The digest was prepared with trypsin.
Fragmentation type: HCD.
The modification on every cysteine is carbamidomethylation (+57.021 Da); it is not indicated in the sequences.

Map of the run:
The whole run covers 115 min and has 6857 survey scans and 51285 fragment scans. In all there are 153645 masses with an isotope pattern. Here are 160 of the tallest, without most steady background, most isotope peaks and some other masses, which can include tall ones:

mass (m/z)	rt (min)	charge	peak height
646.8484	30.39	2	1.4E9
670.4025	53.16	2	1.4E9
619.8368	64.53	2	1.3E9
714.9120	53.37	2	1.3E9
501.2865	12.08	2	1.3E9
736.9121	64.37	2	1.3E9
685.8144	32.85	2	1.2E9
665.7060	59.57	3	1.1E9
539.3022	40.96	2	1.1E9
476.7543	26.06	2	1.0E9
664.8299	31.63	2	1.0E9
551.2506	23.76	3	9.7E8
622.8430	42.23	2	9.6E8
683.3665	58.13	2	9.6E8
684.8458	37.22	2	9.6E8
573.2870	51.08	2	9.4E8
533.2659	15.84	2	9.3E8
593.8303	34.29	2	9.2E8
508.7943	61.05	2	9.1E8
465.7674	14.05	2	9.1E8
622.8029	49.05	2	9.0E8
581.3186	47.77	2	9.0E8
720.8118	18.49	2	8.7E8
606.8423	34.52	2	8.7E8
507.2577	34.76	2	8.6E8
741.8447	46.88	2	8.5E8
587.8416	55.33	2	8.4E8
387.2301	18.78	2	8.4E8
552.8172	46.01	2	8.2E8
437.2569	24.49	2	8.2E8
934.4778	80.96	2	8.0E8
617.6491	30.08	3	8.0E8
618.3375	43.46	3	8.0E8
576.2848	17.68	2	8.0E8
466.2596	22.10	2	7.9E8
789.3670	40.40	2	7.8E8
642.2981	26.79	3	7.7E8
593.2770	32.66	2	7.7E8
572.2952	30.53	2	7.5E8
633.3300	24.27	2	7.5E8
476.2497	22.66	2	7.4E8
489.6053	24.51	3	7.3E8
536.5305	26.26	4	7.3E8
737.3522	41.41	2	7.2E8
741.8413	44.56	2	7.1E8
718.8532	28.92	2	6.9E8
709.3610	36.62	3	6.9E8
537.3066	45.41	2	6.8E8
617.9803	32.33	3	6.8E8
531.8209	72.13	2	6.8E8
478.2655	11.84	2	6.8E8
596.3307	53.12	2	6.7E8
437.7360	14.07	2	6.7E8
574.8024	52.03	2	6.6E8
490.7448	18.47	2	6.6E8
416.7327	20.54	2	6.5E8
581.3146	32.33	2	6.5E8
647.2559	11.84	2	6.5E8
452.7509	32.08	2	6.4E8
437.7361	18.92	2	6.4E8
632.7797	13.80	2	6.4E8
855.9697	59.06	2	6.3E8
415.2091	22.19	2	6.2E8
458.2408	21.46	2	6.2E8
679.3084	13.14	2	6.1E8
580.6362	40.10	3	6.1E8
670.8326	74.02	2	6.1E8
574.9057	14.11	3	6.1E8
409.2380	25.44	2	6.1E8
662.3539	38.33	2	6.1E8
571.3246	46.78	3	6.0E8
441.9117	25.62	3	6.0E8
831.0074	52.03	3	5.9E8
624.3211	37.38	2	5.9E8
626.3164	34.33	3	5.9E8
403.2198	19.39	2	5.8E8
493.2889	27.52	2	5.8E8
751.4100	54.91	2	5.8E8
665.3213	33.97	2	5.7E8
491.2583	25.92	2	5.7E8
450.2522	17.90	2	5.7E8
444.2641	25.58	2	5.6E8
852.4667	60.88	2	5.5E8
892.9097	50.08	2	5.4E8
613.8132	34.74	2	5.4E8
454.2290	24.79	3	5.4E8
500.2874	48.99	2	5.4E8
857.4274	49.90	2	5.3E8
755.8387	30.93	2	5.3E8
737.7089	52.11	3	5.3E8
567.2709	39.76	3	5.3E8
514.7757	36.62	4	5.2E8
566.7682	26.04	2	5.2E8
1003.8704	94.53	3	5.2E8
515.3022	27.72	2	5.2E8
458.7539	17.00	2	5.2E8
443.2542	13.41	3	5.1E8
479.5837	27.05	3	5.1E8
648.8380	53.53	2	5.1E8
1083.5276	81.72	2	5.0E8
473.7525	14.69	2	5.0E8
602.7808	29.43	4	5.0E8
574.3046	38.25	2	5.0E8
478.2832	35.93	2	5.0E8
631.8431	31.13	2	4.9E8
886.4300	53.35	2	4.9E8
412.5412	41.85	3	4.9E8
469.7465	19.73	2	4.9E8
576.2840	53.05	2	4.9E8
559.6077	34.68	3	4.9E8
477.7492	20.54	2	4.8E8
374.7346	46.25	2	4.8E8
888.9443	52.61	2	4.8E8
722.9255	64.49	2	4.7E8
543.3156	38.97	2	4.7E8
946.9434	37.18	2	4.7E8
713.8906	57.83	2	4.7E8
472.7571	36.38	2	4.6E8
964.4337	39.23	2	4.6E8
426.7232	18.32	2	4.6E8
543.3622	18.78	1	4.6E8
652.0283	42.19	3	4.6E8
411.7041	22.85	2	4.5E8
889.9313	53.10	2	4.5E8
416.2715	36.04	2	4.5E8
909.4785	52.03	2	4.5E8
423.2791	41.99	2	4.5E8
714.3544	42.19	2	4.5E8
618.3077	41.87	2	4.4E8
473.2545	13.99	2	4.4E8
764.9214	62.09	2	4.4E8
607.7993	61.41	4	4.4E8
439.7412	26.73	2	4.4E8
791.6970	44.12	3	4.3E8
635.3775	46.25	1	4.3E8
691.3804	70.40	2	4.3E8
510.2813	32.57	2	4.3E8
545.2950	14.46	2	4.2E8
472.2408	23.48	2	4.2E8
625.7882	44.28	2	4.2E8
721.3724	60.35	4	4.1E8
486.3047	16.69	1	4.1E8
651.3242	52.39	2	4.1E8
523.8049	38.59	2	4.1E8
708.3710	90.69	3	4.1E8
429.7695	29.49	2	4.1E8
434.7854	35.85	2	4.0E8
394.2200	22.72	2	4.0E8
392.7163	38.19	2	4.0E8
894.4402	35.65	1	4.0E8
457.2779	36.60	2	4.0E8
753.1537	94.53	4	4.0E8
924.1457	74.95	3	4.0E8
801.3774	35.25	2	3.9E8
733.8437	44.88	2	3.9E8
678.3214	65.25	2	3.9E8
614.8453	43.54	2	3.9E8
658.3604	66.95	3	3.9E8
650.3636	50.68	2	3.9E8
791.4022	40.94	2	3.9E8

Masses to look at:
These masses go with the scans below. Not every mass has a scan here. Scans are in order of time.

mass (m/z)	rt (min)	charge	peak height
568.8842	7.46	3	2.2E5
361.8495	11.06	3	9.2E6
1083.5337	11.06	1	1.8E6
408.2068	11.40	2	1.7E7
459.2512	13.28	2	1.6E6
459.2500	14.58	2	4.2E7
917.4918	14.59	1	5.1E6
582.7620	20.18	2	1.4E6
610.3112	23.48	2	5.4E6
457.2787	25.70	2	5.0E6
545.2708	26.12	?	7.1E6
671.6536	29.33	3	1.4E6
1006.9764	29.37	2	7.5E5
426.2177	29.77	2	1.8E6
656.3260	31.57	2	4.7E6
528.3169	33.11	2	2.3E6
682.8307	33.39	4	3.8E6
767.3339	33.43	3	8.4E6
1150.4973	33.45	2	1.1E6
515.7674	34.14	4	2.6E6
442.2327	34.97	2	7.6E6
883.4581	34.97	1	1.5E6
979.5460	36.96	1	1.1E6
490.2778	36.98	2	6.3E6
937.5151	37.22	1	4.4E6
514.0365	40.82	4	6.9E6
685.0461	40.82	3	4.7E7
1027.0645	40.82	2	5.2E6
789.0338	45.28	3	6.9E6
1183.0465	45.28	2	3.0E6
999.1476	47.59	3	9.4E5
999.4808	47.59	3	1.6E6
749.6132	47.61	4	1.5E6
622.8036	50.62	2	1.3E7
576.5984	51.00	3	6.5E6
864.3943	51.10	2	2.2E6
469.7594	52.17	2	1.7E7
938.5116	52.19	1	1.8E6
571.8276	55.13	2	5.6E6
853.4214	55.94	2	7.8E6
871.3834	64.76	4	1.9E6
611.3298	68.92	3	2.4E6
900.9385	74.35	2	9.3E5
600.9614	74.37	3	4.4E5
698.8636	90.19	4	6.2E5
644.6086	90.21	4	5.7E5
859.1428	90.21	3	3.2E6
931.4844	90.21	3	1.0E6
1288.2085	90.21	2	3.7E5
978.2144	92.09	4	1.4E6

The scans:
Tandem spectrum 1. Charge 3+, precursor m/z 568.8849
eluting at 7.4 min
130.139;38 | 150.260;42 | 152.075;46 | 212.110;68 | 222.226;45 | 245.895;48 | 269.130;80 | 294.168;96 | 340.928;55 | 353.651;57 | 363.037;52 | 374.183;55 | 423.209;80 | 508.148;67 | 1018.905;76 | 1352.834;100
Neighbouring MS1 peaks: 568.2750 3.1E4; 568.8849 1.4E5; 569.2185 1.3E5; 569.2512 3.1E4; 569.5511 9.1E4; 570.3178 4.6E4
Explained peaks:
294.168,b2 +RH
423.209,b3 +E
212.110,b3^2+
269.130,b4^2+ +N
353.651,b6-NH3^2+
Candidate: RHENGEDDDDMEDK (60%)

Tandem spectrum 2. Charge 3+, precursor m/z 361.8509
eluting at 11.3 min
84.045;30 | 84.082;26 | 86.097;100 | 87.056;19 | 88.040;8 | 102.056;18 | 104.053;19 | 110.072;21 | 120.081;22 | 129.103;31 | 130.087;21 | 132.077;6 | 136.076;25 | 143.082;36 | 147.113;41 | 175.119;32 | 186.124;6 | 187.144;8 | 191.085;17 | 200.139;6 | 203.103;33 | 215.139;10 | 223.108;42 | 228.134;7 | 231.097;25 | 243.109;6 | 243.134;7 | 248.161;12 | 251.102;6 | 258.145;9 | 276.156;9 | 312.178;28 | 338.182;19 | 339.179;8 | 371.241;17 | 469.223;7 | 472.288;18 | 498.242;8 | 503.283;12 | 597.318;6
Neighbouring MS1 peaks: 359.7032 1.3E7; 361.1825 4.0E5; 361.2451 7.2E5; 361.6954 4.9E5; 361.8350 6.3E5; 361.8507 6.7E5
Explained peaks:
175.119,y1 +R
312.178,y2 +H
498.242,y4 +AD
228.134,b2 +IN
338.182,b3-H2O
469.223,b4-H2O
200.139,a2
84.045,Q-NH3 immonium
86.097,L/I immonium
87.056,N immonium
88.040,D immonium
104.053,M immonium
110.072,H immonium
Candidate: INQMVADHR (98%)

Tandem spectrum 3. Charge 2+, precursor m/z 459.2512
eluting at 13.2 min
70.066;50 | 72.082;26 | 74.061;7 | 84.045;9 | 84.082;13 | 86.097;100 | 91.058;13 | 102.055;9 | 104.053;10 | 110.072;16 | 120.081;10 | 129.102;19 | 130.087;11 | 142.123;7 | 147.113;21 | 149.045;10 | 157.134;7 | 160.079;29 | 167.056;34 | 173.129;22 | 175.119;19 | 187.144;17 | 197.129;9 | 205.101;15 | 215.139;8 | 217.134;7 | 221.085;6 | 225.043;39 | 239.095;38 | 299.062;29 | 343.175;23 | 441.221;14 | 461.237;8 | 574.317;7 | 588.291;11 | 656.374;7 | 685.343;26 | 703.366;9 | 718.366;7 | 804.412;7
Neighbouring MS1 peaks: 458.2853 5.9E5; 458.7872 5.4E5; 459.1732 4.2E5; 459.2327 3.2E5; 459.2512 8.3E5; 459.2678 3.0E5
Explained peaks:
147.113,y1 +K
461.237,y4 +GQE
574.317,y5 +I
703.366,y6 +E
804.412,y7 +T
215.139,b2 +LT
129.102,y1-H2O
130.087,y1-NH3
197.129,b2-H2O
187.144,a2
74.061,T immonium
84.045,E-H2O immonium
84.082,K-NH3 immonium
86.097,L/I immonium
102.055,E immonium
Candidate: LTEIGQEK (95%)

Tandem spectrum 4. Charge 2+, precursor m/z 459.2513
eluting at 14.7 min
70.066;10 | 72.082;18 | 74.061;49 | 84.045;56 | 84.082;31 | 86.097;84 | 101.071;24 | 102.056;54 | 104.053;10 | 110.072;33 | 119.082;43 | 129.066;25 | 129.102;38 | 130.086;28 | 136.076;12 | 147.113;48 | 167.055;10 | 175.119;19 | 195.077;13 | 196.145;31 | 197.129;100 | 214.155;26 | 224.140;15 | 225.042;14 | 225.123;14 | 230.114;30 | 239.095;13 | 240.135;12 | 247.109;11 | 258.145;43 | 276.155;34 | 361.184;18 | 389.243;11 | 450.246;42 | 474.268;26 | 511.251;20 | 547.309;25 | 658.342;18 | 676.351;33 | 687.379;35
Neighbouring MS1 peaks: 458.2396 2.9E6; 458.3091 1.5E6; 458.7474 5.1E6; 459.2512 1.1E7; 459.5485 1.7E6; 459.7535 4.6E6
Explained peaks:
147.113,y1 +K
276.155,y2 +E
389.243,y3 +I
547.309,y5 +SA
676.351,y6 +E
129.102,y1-H2O
130.086,y1-NH3
258.145,y2-H2O
658.342,y6-H2O
224.140,b2-H2O
225.123,b2-NH3
511.251,b5-H2O
101.071,a1
214.155,a2
450.246,precursor-H2O^2+
84.045,E-H2O immonium
84.082,K-NH3 immonium
86.097,L/I immonium
102.056,E immonium
Candidate: QIESAIEK (99%)

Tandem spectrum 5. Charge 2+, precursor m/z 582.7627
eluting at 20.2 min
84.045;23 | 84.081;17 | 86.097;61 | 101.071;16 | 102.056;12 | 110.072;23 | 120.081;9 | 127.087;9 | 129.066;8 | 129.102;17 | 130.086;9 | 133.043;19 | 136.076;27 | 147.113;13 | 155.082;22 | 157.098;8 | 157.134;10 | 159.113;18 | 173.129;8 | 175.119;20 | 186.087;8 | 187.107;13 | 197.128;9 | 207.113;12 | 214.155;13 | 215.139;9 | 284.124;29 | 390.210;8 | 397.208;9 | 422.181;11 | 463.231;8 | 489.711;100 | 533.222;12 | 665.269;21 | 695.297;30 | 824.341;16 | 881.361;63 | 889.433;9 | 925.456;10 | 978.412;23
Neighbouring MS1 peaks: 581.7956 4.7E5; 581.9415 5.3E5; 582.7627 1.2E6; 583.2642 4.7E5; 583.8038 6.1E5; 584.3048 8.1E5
Explained peaks:
175.119,y1 +R
422.181,y3 +SC
695.297,y5 +LC
824.341,y6 +E
881.361,y7 +G
978.412,y8 +P
489.711,y8^2+
533.222,y9^2+ +S
187.107,b2 +VS
159.113,a2
127.087,internal PG-CO
155.082,internal PG
284.124,internal PGE
397.208,internal PGEL
84.045,E-H2O immonium
86.097,L/I immonium
102.056,E immonium
133.043,C(cam) immonium
Candidate: VSPGELCSCR (99%)

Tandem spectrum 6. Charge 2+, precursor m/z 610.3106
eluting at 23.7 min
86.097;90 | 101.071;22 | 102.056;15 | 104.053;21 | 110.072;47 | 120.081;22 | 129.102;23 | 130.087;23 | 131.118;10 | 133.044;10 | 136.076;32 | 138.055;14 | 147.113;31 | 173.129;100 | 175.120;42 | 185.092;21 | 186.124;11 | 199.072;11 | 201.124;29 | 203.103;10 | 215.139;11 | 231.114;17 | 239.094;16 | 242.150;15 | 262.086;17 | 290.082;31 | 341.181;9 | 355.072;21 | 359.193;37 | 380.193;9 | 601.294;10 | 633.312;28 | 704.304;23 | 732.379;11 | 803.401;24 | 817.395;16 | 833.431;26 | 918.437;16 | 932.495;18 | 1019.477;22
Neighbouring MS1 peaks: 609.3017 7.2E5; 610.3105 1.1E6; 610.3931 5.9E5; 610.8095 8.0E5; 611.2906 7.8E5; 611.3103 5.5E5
Explained peaks:
147.113,y1 +K
359.193,y3 +PD
704.304,y6 +SEE
817.395,y7 +I
918.437,y8 +T
201.124,b2 +SL
732.379,b7
129.102,y1-H2O
130.087,y1-NH3
341.181,y3-H2O
173.129,a2
185.092,internal TT-H2O
203.103,internal TT
215.139,internal LT
86.097,L/I immonium
102.056,E immonium
Candidate: SLTTISEEPDK (99%)

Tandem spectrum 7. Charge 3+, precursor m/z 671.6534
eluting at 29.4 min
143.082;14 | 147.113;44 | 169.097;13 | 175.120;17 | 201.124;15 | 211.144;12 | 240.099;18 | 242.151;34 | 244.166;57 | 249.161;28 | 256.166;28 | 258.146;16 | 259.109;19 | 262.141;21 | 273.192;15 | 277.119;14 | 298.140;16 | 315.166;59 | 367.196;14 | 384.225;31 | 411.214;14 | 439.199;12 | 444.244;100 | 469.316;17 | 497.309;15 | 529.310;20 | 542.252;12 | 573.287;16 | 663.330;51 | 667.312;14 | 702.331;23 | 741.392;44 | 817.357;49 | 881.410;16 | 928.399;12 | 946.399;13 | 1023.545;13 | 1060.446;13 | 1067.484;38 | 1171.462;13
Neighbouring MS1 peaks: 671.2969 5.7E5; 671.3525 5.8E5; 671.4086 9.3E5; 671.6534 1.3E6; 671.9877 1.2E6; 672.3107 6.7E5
Explained peaks:
147.113,y1 +K
444.244,y4 +PAE
573.287,y5 +E
702.331,y6 +E
817.357,y7 +D
946.399,y8 +E
1060.446,y9 +N
143.082,b2 +AA
256.166,b3 +L
384.225,b4 +Q
497.309,b5 +I
258.146,y2-H2O
928.399,y8-H2O
367.196,b4-NH3
469.316,a5
169.097,internal PA
242.151,internal LQ
298.140,internal EPA
Candidate: AALQIAEQQNEDEEPAEK (99%)

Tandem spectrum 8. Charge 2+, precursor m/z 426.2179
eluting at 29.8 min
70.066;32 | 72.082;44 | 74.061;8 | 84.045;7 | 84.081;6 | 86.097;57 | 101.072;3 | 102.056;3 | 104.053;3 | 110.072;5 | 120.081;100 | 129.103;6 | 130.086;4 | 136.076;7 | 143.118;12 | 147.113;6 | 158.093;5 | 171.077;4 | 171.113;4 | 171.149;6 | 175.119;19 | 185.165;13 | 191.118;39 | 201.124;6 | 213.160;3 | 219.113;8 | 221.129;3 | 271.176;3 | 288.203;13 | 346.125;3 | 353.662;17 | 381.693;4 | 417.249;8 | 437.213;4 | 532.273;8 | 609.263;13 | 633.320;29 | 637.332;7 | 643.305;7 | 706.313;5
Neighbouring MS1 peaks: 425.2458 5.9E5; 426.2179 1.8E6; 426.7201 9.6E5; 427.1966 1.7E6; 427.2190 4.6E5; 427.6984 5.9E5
Explained peaks:
175.119,y1 +R
288.203,y2 +L
417.249,y3 +E
532.273,y4 +D
633.320,y5 +T
219.113,b2 +AF
158.093,y1-NH3
271.176,y2-NH3
381.693,y6-H2O^2+
191.118,a2
346.125,internal TDE
74.061,T immonium
84.045,E-H2O immonium
86.097,L/I immonium
102.056,E immonium
120.081,F immonium
Candidate: AFTDELR (99%)

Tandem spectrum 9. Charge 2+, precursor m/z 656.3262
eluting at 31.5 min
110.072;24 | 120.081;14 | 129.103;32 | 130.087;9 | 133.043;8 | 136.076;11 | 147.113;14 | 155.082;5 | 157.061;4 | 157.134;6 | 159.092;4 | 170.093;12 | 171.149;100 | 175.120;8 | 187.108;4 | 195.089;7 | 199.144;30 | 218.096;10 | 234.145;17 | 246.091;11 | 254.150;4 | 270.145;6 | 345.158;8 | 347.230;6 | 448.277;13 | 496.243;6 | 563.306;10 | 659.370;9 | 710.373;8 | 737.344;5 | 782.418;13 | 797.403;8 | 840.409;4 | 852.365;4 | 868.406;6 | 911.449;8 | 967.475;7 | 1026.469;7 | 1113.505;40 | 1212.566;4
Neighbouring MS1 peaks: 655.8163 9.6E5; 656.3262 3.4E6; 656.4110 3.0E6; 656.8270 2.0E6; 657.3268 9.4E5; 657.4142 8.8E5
Explained peaks:
147.113,y1 +K
234.145,y2 +S
347.230,y3 +L
448.277,y4 +T
563.306,y5 +D
710.373,y6 +F
797.403,y7 +S
911.449,y8 +N
1026.469,y9 +D
1113.505,y10 +S
1212.566,y11 +V
199.144,b2 +VV
129.103,y1-H2O
130.087,y1-NH3
171.149,a2
187.108,internal VS
120.081,F immonium
Candidate: VVSDNSFDTLSK (99%)
Likely also present: NMVVGESVYGEK (2+, m/z 656.32): b2 246.091, b3 345.158, y4 496.243, y8 868.406, y9 967.475

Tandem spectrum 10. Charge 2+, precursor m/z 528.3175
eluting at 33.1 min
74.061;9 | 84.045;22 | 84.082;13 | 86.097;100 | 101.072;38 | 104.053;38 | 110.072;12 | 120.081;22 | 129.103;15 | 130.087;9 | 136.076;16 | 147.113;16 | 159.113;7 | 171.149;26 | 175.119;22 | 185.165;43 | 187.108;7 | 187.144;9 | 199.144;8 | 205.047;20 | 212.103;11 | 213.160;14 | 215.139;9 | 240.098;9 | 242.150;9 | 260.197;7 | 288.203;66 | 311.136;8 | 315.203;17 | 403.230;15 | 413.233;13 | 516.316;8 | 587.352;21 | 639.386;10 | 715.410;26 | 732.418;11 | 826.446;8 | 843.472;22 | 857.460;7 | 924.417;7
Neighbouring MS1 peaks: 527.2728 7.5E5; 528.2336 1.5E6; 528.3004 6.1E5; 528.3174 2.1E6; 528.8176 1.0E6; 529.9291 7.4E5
Explained peaks:
175.119,y1 +R
288.203,y2 +L
403.230,y3 +D
516.316,y4 +I
587.352,y5 +A
715.410,y6 +Q
843.472,y7 +Q
213.160,b2 +VL
826.446,y7-NH3
413.233,y7-H2O^2+
185.165,a2
242.150,internal LQ
84.045,Q-NH3 immonium
86.097,L/I immonium
101.072,Q immonium
Candidate: VLQQAIDLR (99%)

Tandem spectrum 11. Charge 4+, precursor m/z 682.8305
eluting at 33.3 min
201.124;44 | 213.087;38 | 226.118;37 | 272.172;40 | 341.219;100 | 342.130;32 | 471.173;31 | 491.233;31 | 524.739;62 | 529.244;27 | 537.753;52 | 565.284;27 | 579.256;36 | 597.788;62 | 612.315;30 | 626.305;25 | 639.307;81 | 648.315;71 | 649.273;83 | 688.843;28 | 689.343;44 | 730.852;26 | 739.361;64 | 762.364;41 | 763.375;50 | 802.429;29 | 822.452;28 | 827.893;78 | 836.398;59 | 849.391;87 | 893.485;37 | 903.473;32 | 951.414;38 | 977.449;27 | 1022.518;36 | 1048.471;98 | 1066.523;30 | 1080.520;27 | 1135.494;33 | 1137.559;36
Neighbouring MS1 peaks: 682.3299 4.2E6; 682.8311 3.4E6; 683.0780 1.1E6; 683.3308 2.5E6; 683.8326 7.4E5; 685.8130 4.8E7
Explained peaks:
649.273,y5
762.364,y6 +L
849.391,y7 +S
977.449,y8 +Q
537.753,y9^2+ +P
951.414,y18^2+
612.315,b11^2+
763.375,b15^2+
827.893,b16^2+ +E
529.244,y9-NH3^2+
Candidate: RPSPLEFHTASSTGGEPQSLCDAQR (90%)

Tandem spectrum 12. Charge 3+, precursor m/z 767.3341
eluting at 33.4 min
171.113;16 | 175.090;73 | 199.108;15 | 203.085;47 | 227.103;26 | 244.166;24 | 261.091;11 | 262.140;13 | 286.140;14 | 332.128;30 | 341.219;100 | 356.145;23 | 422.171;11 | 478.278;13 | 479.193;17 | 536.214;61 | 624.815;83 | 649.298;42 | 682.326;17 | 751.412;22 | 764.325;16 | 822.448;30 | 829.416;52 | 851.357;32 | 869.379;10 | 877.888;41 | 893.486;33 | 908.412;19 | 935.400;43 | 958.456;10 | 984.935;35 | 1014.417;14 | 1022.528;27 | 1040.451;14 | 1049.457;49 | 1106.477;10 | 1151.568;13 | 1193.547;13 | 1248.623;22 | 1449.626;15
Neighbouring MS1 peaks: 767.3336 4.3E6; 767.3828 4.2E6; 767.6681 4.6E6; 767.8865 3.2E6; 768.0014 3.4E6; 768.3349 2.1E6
Explained peaks:
262.140,y2 +DK
422.171,y3 +C
479.193,y4 +G
536.214,y5 +G
649.298,y6 +I
764.325,y7 +D
851.357,y8 +S
1014.417,y9 +Y
877.888,y15^2+
935.400,y16^2+ +D
984.935,y17^2+ +V
1049.457,y18^2+ +E
203.085,b2 +AM
332.128,b3 +E
1449.626,b12
869.379,y15-NH3^2+
1040.451,y18-H2O^2+
175.090,a2
199.108,internal PT
261.091,internal ME
Candidate: AMEVDERPTEQYSDIGGCDK (99%)
Likely also present: GLDPEEAASSVHPPK (2+, m/z 767.38): b2 171.113, y2 244.166, b3 286.140, y3 341.219, y4 478.278, y7 751.412, y8 822.448, y9 893.486, y10 1022.528, y11 1151.568, b12 1193.547, y12 1248.623

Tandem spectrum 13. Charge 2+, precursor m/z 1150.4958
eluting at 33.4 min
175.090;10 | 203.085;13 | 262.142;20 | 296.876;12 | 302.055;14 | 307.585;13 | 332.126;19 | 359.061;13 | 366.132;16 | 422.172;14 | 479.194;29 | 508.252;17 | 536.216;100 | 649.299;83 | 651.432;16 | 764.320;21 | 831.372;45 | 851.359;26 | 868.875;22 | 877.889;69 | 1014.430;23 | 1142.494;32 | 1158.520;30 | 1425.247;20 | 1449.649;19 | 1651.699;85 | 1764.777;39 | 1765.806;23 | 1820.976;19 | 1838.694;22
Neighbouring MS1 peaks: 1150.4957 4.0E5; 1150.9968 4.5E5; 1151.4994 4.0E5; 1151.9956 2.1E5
Same neutral mass as scan 12, at another charge and at about the same time. Recurring here: scan 12's y3, y4, y5, y6, y7, y8, y9 and y15^2+.
Explained peaks:
262.142,y2 +DK
422.172,y3 +C
479.194,y4 +G
536.216,y5 +G
649.299,y6 +I
764.320,y7 +D
851.359,y8 +S
1014.430,y9 +Y
1142.494,y10 +Q
877.889,y15^2+
203.085,b2 +AM
332.126,b3 +E
831.372,b7
1158.520,b10 +PTE
1449.649,b12 +QY
1651.699,b14 +SD
1764.777,b15 +I
868.875,y15-H2O^2+
175.090,a2
366.132,internal YSD
Candidate: AMEVDERPTEQYSDIGGCDK (99%)

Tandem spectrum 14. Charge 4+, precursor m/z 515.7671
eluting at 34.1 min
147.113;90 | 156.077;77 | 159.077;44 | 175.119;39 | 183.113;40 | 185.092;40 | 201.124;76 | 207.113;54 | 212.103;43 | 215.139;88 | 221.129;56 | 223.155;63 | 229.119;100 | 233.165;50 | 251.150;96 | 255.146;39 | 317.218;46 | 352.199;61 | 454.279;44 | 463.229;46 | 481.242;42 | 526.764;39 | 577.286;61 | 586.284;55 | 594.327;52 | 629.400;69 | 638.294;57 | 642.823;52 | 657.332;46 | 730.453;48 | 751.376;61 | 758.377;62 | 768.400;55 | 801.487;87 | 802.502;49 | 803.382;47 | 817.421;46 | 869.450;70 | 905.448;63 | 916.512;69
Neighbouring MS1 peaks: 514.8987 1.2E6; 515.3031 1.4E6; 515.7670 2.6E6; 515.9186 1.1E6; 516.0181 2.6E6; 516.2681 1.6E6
Explained peaks:
147.113,y1 +K
317.218,y3 +GL
454.279,y4 +H
768.400,y7 +ENA
869.450,y8 +T
594.327,b5
751.376,y7-NH3
215.139,a2
352.199,internal TIH
463.229,internal HLPD
481.242,internal ETIH
Candidate: IETIHLPDNGTTENAHGLK (90%)

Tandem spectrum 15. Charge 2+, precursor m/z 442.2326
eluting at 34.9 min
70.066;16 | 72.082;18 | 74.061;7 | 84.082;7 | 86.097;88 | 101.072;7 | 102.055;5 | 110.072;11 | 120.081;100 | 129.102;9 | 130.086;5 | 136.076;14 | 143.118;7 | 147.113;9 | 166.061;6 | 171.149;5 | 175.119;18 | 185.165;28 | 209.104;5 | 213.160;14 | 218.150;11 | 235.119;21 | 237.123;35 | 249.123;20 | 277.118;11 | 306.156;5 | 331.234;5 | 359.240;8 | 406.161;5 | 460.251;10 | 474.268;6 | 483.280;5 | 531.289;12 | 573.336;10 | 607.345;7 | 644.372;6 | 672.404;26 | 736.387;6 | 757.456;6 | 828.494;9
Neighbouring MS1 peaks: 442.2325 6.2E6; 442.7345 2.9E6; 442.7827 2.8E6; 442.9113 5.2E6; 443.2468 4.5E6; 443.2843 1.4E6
Explained peaks:
147.113,y1 +K
218.150,y2 +A
331.234,y3 +L
607.345,y5 +EF
736.387,y6 +E
277.118,b2 +FE
406.161,b3 +E
129.102,y1-H2O
130.086,y1-NH3
249.123,a2
84.082,K-NH3 immonium
86.097,L/I immonium
102.055,E immonium
120.081,F immonium
Candidate: FEEFLAK (99%)
Likely also present: TYPHAIIAGIDR (3+, m/z 442.91): y1 175.119, y4 460.251, y5 531.289, y6 644.372, y7 757.456, y8 828.494

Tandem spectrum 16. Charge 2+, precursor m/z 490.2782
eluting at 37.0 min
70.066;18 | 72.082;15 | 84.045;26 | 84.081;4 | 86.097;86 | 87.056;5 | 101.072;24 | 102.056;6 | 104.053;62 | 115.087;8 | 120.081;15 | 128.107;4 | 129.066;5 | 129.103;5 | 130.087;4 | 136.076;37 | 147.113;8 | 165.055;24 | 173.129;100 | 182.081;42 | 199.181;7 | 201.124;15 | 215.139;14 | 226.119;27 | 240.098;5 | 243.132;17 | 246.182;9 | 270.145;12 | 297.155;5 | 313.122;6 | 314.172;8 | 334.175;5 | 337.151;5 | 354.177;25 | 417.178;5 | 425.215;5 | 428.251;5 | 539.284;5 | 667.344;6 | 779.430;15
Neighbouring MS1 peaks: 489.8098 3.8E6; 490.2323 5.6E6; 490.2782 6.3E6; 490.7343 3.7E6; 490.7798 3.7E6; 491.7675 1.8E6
Explained peaks:
147.113,y1 +K
246.182,y2 +V
779.430,y7
201.124,b2 +SI
129.103,y1-H2O
130.087,y1-NH3
173.129,a2
314.172,internal IEA
334.175,internal SFV
72.082,V immonium
84.045,E-H2O immonium
84.081,K-NH3 immonium
86.097,L/I immonium
102.056,E immonium
120.081,F immonium
Candidate: SIEASFVVK (90%)

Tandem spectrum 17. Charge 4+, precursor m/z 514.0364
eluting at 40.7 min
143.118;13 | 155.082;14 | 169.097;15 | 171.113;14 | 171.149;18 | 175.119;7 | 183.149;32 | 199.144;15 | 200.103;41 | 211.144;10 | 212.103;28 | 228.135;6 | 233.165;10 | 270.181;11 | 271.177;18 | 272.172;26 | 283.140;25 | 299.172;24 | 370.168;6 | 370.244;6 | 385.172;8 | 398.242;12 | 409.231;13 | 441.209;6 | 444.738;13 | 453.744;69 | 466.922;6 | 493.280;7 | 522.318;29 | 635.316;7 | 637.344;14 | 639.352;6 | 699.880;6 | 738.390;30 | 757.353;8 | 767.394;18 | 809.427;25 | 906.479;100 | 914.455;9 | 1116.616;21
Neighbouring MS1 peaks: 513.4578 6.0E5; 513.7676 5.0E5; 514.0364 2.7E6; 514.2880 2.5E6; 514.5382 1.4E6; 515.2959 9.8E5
Explained peaks:
175.119,y1 +R
272.172,y2 +P
409.231,y3 +H
522.318,y4 +L
637.344,y5 +D
738.390,y6 +T
809.427,y7 +A
906.479,y8 +P
453.744,y8^2+
1116.616,y10 +PI
699.880,y13^2+ +PNA
466.922,y13^3+
200.103,b3 +GAA
299.172,b4 +V
398.242,b5 +V
444.738,y8-H2O^2+
271.177,a4
370.244,a5
143.118,internal AV-CO
169.097,internal AP
171.113,internal AV
171.149,internal VV-CO
183.149,internal PI-CO
199.144,internal VV
211.144,internal PI
212.103,internal PN
270.181,internal AVV
283.140,internal PNA
385.172,internal PATD
493.280,internal PNAPI
635.316,internal PATDLH
Candidate: GAAVVVASPNAPIPATDLHPR (99%)

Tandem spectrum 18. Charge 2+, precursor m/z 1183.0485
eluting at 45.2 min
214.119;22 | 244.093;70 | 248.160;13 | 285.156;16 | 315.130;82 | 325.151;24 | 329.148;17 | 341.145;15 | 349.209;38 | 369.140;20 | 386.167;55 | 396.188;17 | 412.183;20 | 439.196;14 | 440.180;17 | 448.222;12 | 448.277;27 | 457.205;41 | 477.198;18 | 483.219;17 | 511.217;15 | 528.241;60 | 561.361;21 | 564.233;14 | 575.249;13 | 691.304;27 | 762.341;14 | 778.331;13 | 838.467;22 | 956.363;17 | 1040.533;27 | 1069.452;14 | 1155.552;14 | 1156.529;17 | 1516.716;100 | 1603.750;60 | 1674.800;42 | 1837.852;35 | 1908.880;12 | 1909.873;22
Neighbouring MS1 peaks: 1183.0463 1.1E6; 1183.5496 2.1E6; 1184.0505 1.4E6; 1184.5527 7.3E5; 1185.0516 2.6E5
Explained peaks:
248.160,y2 +TK
349.209,y3 +T
448.277,y4 +V
561.361,y5 +I
838.467,y7 +NY
1040.533,y9 +SD
1155.552,y10 +D
1516.716,y13 +PTY
1603.750,y14 +S
1674.800,y15 +A
1837.852,y16 +Y
1908.880,y17 +A
244.093,b2 +DQ
315.130,b3 +A
386.167,b4 +A
457.205,b5 +A
528.241,b6 +A
691.304,b7 +Y
762.341,b8 +A
369.140,b4-NH3
439.196,b5-H2O
440.180,b5-NH3
511.217,b6-NH3
214.119,internal AAA
285.156,internal AAAA
477.198,internal PTYD
564.233,internal PTYDS
1909.873,y17 M+1
Candidate: DQAAAAYASPTYDSDNYIVTTK (99%)

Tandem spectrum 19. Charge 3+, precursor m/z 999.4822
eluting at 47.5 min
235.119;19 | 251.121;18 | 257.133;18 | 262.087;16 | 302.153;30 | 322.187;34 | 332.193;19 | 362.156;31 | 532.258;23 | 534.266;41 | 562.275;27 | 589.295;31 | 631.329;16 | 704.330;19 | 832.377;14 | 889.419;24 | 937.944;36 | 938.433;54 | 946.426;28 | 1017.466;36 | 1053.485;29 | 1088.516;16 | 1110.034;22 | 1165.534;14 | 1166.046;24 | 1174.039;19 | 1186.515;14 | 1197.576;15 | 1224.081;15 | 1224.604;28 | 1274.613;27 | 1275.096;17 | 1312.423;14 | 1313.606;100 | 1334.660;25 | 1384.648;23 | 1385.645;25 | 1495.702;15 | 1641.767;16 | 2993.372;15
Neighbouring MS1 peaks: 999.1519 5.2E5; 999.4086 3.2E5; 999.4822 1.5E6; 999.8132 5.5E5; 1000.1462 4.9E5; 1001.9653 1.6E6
Explained peaks:
332.193,y3 +NAK
589.295,y6 +AAD
704.330,y7 +D
832.377,y8 +Q
946.426,y9 +N
1017.466,y10 +A
1088.516,y11 +A
1313.606,y14 +PGA
1384.648,y15 +A
889.419,y18^2+ +HQQ
937.944,y19^2+ +P
1174.039,y23^2+
302.153,b3 +AVM
1275.096,b25^2+
251.121,y5-NH3^2+
1495.702,y16-NH3
1165.534,y23-NH3^2+
532.258,b5-H2O
631.329,b6-H2O
235.119,internal PH
562.275,internal PHQQA
1166.046,y23-NH3^2+ M+1
1385.645,y15 M+1
Candidate: AVMFTVEITEPHQQAPGAAANQDAADNAK as its M+1 isotope (35%); or AVMFTVEITEPHQ[+0.9840]QAPGAAANQDAADNAK (25%); or AVMFTVEITEPHQQ[+0.9840]APGAAANQDAADNAK (15%)

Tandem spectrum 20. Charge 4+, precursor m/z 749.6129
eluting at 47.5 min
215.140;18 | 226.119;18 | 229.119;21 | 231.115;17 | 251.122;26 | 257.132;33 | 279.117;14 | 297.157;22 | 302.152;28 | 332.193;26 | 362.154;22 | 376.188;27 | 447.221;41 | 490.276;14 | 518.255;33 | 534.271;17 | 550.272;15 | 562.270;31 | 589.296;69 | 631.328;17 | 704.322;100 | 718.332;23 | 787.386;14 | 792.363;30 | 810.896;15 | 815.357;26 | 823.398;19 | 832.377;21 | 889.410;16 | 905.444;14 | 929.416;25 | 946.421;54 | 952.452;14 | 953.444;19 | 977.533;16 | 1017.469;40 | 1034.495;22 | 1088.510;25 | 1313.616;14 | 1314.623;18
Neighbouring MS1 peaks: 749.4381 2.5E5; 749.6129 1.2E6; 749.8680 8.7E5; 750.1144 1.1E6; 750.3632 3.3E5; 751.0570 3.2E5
Explained peaks:
332.193,y3 +NAK
447.221,y4 +D
518.255,y5 +A
589.296,y6 +A
704.322,y7 +D
832.377,y8 +Q
946.421,y9 +N
1017.469,y10 +A
1088.510,y11 +A
1313.616,y14 +PGA
889.410,y18^2+
302.152,b3 +AVM
550.272,b5 +FT
251.122,y5-NH3^2+
815.357,y8-NH3
929.416,y19-NH3^2+
631.328,b6-H2O
215.140,internal IT
226.119,internal APG
229.119,internal VE
231.115,internal VM
279.117,internal MF
297.157,internal QAP
562.270,internal PHQQA
1314.623,y14 M+1
Candidate: AVMFTVEITEPHQQAPGAAANQDAADNAK (90%)

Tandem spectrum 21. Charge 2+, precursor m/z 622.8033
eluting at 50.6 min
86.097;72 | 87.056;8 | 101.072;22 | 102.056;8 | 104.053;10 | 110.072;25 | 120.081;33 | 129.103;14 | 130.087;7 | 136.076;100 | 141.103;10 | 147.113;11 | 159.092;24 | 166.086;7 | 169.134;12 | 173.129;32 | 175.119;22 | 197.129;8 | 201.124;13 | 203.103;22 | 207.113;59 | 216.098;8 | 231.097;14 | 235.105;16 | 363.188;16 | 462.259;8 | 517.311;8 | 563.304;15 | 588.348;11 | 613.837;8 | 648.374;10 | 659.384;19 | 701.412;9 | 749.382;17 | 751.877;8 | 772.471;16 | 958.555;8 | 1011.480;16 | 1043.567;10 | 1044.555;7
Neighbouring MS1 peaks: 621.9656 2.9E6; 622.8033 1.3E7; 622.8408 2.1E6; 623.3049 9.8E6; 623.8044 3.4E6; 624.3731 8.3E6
Explained peaks:
147.113,y1 +K
363.188,y3 +SE
462.259,y4 +V
563.304,y5 +T
749.382,y6 +W
235.105,b2 +AY
129.103,y1-H2O
130.087,y1-NH3
207.113,a2
173.129,internal TV-CO
201.124,internal TV
87.056,N immonium
102.056,E immonium
120.081,F immonium
136.076,Y immonium
159.092,W immonium
Candidate: AYNFWTVSEK (99%)

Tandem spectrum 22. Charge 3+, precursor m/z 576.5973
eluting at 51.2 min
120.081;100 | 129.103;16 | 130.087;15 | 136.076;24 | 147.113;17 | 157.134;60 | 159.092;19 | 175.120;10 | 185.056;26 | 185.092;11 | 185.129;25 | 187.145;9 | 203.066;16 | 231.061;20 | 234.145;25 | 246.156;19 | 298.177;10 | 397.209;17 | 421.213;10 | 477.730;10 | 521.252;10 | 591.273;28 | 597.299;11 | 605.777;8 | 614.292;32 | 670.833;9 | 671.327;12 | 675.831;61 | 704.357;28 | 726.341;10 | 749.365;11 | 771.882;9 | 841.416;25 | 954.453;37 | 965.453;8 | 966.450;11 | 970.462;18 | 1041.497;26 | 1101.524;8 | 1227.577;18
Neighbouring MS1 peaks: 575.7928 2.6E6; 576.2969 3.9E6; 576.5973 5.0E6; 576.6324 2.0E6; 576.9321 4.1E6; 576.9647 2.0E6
Explained peaks:
147.113,y1 +K
234.145,y2 +S
397.209,y3 +Y
675.831,y11^2+
749.365,y12^2+ +F
231.061,b2 +DD
129.103,y1-H2O
130.087,y1-NH3
965.453,y8-NH3
203.066,a2
597.299,internal PDRLD
726.341,internal PDRLDE
120.081,F immonium
136.076,Y immonium
Candidate: DDFPDRLDELDYSK (90%)

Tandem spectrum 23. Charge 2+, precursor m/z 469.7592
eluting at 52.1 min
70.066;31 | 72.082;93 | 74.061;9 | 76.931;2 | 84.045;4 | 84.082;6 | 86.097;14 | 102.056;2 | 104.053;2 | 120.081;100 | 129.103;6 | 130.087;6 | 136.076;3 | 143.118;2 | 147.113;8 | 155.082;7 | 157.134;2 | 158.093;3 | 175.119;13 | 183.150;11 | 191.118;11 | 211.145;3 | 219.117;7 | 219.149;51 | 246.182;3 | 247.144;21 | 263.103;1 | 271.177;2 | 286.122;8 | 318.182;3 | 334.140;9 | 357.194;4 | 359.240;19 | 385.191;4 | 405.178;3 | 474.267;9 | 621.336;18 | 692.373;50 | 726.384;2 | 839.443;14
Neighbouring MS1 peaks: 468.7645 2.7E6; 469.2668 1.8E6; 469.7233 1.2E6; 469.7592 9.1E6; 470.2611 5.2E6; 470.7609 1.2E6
Explained peaks:
175.119,y1 +R
359.240,y3 +AL
474.267,y4 +D
621.336,y5 +F
692.373,y6 +A
839.443,y7 +F
247.144,b2 +VF
318.182,b3 +A
158.093,y1-NH3
271.177,y2-NH3
219.149,a2
263.103,internal FD
334.140,internal AFD
405.178,internal AFDA
72.082,V immonium
86.097,L/I immonium
120.081,F immonium
Candidate: VFAFDALR (99%)

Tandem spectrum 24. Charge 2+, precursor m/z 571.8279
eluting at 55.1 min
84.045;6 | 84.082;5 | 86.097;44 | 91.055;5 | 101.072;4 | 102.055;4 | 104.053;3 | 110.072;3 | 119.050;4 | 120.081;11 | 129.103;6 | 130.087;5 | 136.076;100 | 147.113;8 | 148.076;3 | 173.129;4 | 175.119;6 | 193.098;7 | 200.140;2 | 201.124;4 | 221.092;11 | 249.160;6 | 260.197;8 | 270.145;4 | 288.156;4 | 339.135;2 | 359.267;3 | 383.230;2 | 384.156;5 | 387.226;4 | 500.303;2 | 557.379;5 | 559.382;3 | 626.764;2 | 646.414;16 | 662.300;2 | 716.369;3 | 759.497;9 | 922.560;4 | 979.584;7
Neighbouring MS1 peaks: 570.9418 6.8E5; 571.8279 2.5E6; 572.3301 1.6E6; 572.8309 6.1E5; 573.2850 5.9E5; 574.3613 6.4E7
Explained peaks:
147.113,y1 +K
260.197,y2 +L
359.267,y3 +V
559.382,y5 +SL
646.414,y6 +S
759.497,y7 +L
922.560,y8 +Y
979.584,y9 +G
221.092,b2 +YG
384.156,b3 +Y
129.103,y1-H2O
130.087,y1-NH3
193.098,a2
173.129,internal LS-CO
201.124,internal LS
270.145,internal LSS-H2O
288.156,internal LSS
387.226,internal SSLV
84.082,K-NH3 immonium
86.097,L/I immonium
136.076,Y immonium
Candidate: YGYLSSLVLK (99%)

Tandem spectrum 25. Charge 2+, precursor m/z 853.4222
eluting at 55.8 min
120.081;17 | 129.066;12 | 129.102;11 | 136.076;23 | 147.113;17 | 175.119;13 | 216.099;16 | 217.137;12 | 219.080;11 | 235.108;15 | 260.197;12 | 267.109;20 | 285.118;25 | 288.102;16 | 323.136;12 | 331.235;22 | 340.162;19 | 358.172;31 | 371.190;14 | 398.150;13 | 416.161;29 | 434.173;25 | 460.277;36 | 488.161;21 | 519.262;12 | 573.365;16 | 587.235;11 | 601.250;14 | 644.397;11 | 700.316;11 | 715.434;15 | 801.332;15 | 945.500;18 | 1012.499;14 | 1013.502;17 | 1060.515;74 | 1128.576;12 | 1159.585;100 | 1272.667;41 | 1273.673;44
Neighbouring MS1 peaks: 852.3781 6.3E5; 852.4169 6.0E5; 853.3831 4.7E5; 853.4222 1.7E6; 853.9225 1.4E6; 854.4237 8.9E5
Explained peaks:
147.113,y1 +K
260.197,y2 +L
331.235,y3 +A
460.277,y4 +E
573.365,y5 +I
644.397,y6 +A
715.434,y7 +A
945.500,y9 +DD
1060.515,y10 +D
1159.585,y11 +V
1272.667,y12 +I
129.066,b2 +GA
216.099,b3 +S
434.173,b5 +SM
129.102,y1-H2O
285.118,b4-H2O
416.161,b5-H2O
219.080,internal SM
1273.673,y12 M+1
Candidate: GASSMIVDDDAAIEALK (99%)

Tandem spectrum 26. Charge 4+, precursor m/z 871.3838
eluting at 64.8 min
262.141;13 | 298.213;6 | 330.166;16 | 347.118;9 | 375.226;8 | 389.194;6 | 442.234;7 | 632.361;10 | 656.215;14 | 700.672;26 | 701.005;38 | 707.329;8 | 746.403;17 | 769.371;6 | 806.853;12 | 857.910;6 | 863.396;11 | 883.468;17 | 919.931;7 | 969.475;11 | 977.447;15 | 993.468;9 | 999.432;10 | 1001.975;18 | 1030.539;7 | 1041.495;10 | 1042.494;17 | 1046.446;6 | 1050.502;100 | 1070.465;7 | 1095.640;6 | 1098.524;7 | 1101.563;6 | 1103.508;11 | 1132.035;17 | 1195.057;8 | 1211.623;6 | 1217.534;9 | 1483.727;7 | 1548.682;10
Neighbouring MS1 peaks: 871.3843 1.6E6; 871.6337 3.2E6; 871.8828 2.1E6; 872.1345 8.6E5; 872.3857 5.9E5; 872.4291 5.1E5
Explained peaks:
262.141,y2 +DK
375.226,y3 +L
632.361,y6 +SGL
746.403,y7 +N
883.468,y8 +H
442.234,y8^2+
1030.539,y9 +F
1101.563,y10 +A
1001.975,y18^2+
1050.502,y19^2+ +P
700.672,y19^3+
1132.035,y20^2+ +Y
330.166,b3 +SLE
993.468,y18-NH3^2+
1041.495,y19-H2O^2+
347.118,internal CW
389.194,internal PPGH
701.005,y19^3+ M+1
Candidate: SLEADDNECWYPPGHGNFYEAFHNSGLLDK (90%)

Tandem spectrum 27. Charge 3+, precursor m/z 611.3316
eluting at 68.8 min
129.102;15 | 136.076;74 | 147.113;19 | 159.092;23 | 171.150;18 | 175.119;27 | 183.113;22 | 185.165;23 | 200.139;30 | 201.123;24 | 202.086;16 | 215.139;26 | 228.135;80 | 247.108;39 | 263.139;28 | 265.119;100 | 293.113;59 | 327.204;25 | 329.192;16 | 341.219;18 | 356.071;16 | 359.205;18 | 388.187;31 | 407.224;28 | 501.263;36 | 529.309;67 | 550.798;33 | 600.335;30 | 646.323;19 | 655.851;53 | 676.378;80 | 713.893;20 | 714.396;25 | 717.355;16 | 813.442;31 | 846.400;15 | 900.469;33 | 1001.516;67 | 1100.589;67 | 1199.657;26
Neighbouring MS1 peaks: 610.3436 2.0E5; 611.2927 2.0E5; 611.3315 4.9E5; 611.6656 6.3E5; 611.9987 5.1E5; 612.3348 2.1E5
Explained peaks:
175.119,y1 +R
359.205,y3 +SP
529.309,y5 +GL
676.378,y6 +F
813.442,y7 +H
407.224,y7^2+
900.469,y8 +S
1001.516,y9 +T
501.263,y9^2+
1100.589,y10 +V
550.798,y10^2+
1199.657,y11 +V
600.335,y11^2+
713.893,y13^2+ +VQ
293.113,b2 +EY
228.135,y4-NH3^2+
655.851,y12-NH3^2+
388.187,b3-H2O
265.119,a2
183.113,internal VT-H2O
201.123,internal VT
327.204,internal VQV
341.219,internal IVQ
136.076,Y immonium
714.396,y13^2+ M+1
Candidate: EYIVQVVTSHFGLSPR (99%)

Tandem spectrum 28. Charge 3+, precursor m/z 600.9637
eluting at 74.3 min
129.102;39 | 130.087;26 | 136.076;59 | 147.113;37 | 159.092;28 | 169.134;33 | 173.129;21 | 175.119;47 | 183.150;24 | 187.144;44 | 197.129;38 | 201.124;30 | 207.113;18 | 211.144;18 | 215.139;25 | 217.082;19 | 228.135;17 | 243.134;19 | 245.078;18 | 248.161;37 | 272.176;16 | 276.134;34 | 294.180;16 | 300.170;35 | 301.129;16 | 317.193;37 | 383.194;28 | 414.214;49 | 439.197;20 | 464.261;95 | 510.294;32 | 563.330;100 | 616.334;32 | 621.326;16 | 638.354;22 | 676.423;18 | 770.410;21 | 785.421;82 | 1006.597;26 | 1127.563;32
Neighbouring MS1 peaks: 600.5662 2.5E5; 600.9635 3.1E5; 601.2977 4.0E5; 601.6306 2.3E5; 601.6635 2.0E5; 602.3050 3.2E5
Explained peaks:
147.113,y1 +K
248.161,y2 +T
510.294,y4 +YV
638.354,y5 +Q
785.421,y6 +F
300.170,b2 +IW
414.214,b3 +N
129.102,y1-H2O
130.087,y1-NH3
621.326,y5-NH3
272.176,a2
439.197,internal FQY
136.076,Y immonium
159.092,W immonium
Candidate: IWNLENDMFQYVTK (90%)
Likely also present: LPIYEPGLDEIVFAAR (3+, m/z 601.66): y1 175.119, b2 211.144, y3 317.193, y4 464.261, y5 563.330, b5 616.334, b7 770.410, b10 1127.563

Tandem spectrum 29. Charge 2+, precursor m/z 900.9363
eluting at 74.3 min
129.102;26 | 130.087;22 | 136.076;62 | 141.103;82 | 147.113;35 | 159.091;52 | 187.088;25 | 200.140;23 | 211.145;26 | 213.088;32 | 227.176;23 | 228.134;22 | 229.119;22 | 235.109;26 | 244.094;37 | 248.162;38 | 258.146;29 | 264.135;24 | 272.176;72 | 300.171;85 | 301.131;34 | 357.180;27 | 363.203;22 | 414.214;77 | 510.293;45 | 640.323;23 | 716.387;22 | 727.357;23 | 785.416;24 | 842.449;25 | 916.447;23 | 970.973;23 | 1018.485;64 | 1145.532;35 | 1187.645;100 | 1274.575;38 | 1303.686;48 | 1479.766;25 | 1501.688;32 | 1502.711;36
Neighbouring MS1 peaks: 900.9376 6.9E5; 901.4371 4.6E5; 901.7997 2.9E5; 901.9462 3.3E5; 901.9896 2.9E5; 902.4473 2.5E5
The same neutral mass as scan 28, in a different charge state and at about the same time. Recurring here: scan 28's b2, b3, y1, y2, y4 and y6.
Explained peaks:
147.113,y1 +K
248.162,y2 +T
510.293,y4 +YV
785.416,y6 +FQ
1145.532,y9 +NDM
1274.575,y10 +E
300.171,b2 +IW
414.214,b3 +N
129.102,y1-H2O
130.087,y1-NH3
272.176,a2
200.140,internal NL-CO
228.134,internal NL
244.094,internal EN
301.131,internal WN
357.180,internal NLE
136.076,Y immonium
159.091,W immonium
Candidate: IWNLENDMFQYVTK (99%)

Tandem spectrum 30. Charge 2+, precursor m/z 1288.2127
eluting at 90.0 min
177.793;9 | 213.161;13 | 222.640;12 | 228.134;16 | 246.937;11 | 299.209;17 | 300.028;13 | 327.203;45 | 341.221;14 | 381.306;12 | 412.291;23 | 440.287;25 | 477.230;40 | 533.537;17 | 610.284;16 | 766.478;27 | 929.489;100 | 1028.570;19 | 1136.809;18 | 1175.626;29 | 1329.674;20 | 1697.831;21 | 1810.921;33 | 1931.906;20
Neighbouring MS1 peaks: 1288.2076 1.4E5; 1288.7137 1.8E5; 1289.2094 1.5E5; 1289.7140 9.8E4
Explained peaks:
477.230,y5
929.489,y9
1028.570,y10 +V
1175.626,y11 +F
213.161,b2 +IV
327.203,b4 +GG
440.287,b5 +I
766.478,b8 +VQV
299.209,a4
412.291,a5
228.134,internal VQ
341.221,internal IVQ
Candidate: IVGGIVQVITYQEFVPELIGDASK (90%)

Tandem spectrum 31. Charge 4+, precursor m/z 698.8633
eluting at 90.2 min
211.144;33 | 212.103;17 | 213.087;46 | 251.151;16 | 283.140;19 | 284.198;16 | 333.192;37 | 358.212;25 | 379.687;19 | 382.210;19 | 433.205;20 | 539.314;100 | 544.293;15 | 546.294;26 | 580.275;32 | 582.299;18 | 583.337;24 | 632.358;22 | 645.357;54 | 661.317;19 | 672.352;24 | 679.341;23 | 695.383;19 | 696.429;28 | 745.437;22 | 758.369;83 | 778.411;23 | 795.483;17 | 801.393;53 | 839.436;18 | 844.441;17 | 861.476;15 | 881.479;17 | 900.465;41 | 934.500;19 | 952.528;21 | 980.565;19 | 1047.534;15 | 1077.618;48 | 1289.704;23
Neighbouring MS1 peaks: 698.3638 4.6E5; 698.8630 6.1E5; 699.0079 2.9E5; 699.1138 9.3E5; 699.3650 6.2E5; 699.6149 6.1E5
Explained peaks:
333.192,y2 +WK
583.337,y4 +HI
696.429,y5 +I
795.483,y6 +V
980.565,y8 +NA
1077.618,y9 +P
539.314,y9^2+
1289.704,y11 +PD
645.357,y11^2+
211.144,b2 +PI
358.212,b3 +F
544.293,b4 +W
672.352,b5 +Q
801.393,b6 +E
900.465,b7 +V
1047.534,b8 +F
212.103,internal PN
213.087,internal PD
251.151,internal IH
283.140,internal PNA
284.198,internal AVI
382.210,internal PNAV
Candidate: PIFWQEVFDNNIPDPNAVIHIWK (99%)

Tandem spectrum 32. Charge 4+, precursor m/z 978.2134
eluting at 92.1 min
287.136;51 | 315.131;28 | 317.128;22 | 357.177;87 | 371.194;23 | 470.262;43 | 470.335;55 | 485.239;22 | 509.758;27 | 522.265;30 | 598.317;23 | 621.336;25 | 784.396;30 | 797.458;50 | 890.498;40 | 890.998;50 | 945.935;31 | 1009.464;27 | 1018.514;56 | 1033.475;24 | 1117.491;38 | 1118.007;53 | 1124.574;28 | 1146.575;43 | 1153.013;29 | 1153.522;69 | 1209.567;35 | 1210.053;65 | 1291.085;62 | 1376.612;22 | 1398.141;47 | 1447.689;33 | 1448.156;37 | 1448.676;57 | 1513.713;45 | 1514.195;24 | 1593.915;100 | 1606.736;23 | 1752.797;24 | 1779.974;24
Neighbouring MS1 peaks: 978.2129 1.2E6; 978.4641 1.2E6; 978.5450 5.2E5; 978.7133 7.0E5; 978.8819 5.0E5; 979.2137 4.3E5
Explained peaks:
522.265,y4
621.336,y5 +V
784.396,y6 +Y
1018.514,y8 +PH
509.758,y8^2+
1146.575,y9 +Q
1376.612,y11 +DD
1752.797,y14 +FTQ
1117.491,y18^2+
1153.013,y19^2+ +A
1209.567,y20^2+ +L
1291.085,y21^2+ +Y
1398.141,y23^2+ +DV
1447.689,y24^2+ +V
357.177,b4
485.239,b5 +Q
598.317,b6 +L
287.136,internal TNA
315.131,internal ADQ
317.128,internal NAM
1153.522,y19^2+ M+1
Candidate: GLADQLTNAMVDVYLASQEHFTQDDQPHYVYSPR as its M+1 isotope (85%)

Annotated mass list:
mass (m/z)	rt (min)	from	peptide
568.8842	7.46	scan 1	RHENGEDDDDMEDK (uncertain)
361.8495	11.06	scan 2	INQMVADHR
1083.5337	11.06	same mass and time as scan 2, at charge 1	INQMVADHR
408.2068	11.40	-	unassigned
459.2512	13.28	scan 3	LTEIGQEK
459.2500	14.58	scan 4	QIESAIEK
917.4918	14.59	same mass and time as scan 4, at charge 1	QIESAIEK
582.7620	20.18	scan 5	VSPGELCSCR
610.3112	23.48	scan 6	SLTTISEEPDK
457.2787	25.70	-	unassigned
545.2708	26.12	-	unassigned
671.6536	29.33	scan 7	AALQIAEQQNEDEEPAEK
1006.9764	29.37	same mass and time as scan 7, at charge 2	AALQIAEQQNEDEEPAEK
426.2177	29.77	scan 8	AFTDELR
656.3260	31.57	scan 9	VVSDNSFDTLSK
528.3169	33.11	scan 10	VLQQAIDLR
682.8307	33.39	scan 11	RPSPLEFHTASSTGGEPQSLCDAQR
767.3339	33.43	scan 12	AMEVDERPTEQYSDIGGCDK
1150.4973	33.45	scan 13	AMEVDERPTEQYSDIGGCDK
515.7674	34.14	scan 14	IETIHLPDNGTTENAHGLK
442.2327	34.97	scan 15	FEEFLAK
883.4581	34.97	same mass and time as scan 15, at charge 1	FEEFLAK
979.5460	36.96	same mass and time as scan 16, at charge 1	SIEASFVVK
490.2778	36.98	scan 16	SIEASFVVK
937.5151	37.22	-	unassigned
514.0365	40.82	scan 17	GAAVVVASPNAPIPATDLHPR
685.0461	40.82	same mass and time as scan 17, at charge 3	GAAVVVASPNAPIPATDLHPR
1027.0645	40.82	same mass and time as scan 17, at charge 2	GAAVVVASPNAPIPATDLHPR
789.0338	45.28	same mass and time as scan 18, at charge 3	DQAAAAYASPTYDSDNYIVTTK
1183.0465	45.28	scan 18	DQAAAAYASPTYDSDNYIVTTK
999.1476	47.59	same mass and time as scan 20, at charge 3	AVMFTVEITEPHQQAPGAAANQDAADNAK
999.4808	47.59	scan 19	AVMFTVEITEPHQQAPGAAANQDAADNAK as its M+1 isotope (only a guess)
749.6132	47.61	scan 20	AVMFTVEITEPHQQAPGAAANQDAADNAK
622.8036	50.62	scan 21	AYNFWTVSEK
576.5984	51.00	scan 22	DDFPDRLDELDYSK
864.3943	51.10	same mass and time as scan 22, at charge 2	DDFPDRLDELDYSK
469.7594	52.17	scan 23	VFAFDALR
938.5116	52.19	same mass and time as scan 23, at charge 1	VFAFDALR
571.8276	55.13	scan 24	YGYLSSLVLK
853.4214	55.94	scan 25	GASSMIVDDDAAIEALK
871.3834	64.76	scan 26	SLEADDNECWYPPGHGNFYEAFHNSGLLDK
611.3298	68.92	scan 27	EYIVQVVTSHFGLSPR
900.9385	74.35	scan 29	IWNLENDMFQYVTK
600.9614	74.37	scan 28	IWNLENDMFQYVTK
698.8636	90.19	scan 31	PIFWQEVFDNNIPDPNAVIHIWK
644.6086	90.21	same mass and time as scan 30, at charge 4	IVGGIVQVITYQEFVPELIGDASK
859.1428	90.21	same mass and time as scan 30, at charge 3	IVGGIVQVITYQEFVPELIGDASK
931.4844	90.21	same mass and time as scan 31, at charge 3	PIFWQEVFDNNIPDPNAVIHIWK
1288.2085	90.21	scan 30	IVGGIVQVITYQEFVPELIGDASK
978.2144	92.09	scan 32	GLADQLTNAMVDVYLASQEHFTQDDQPHYVYSPR as its M+1 isotope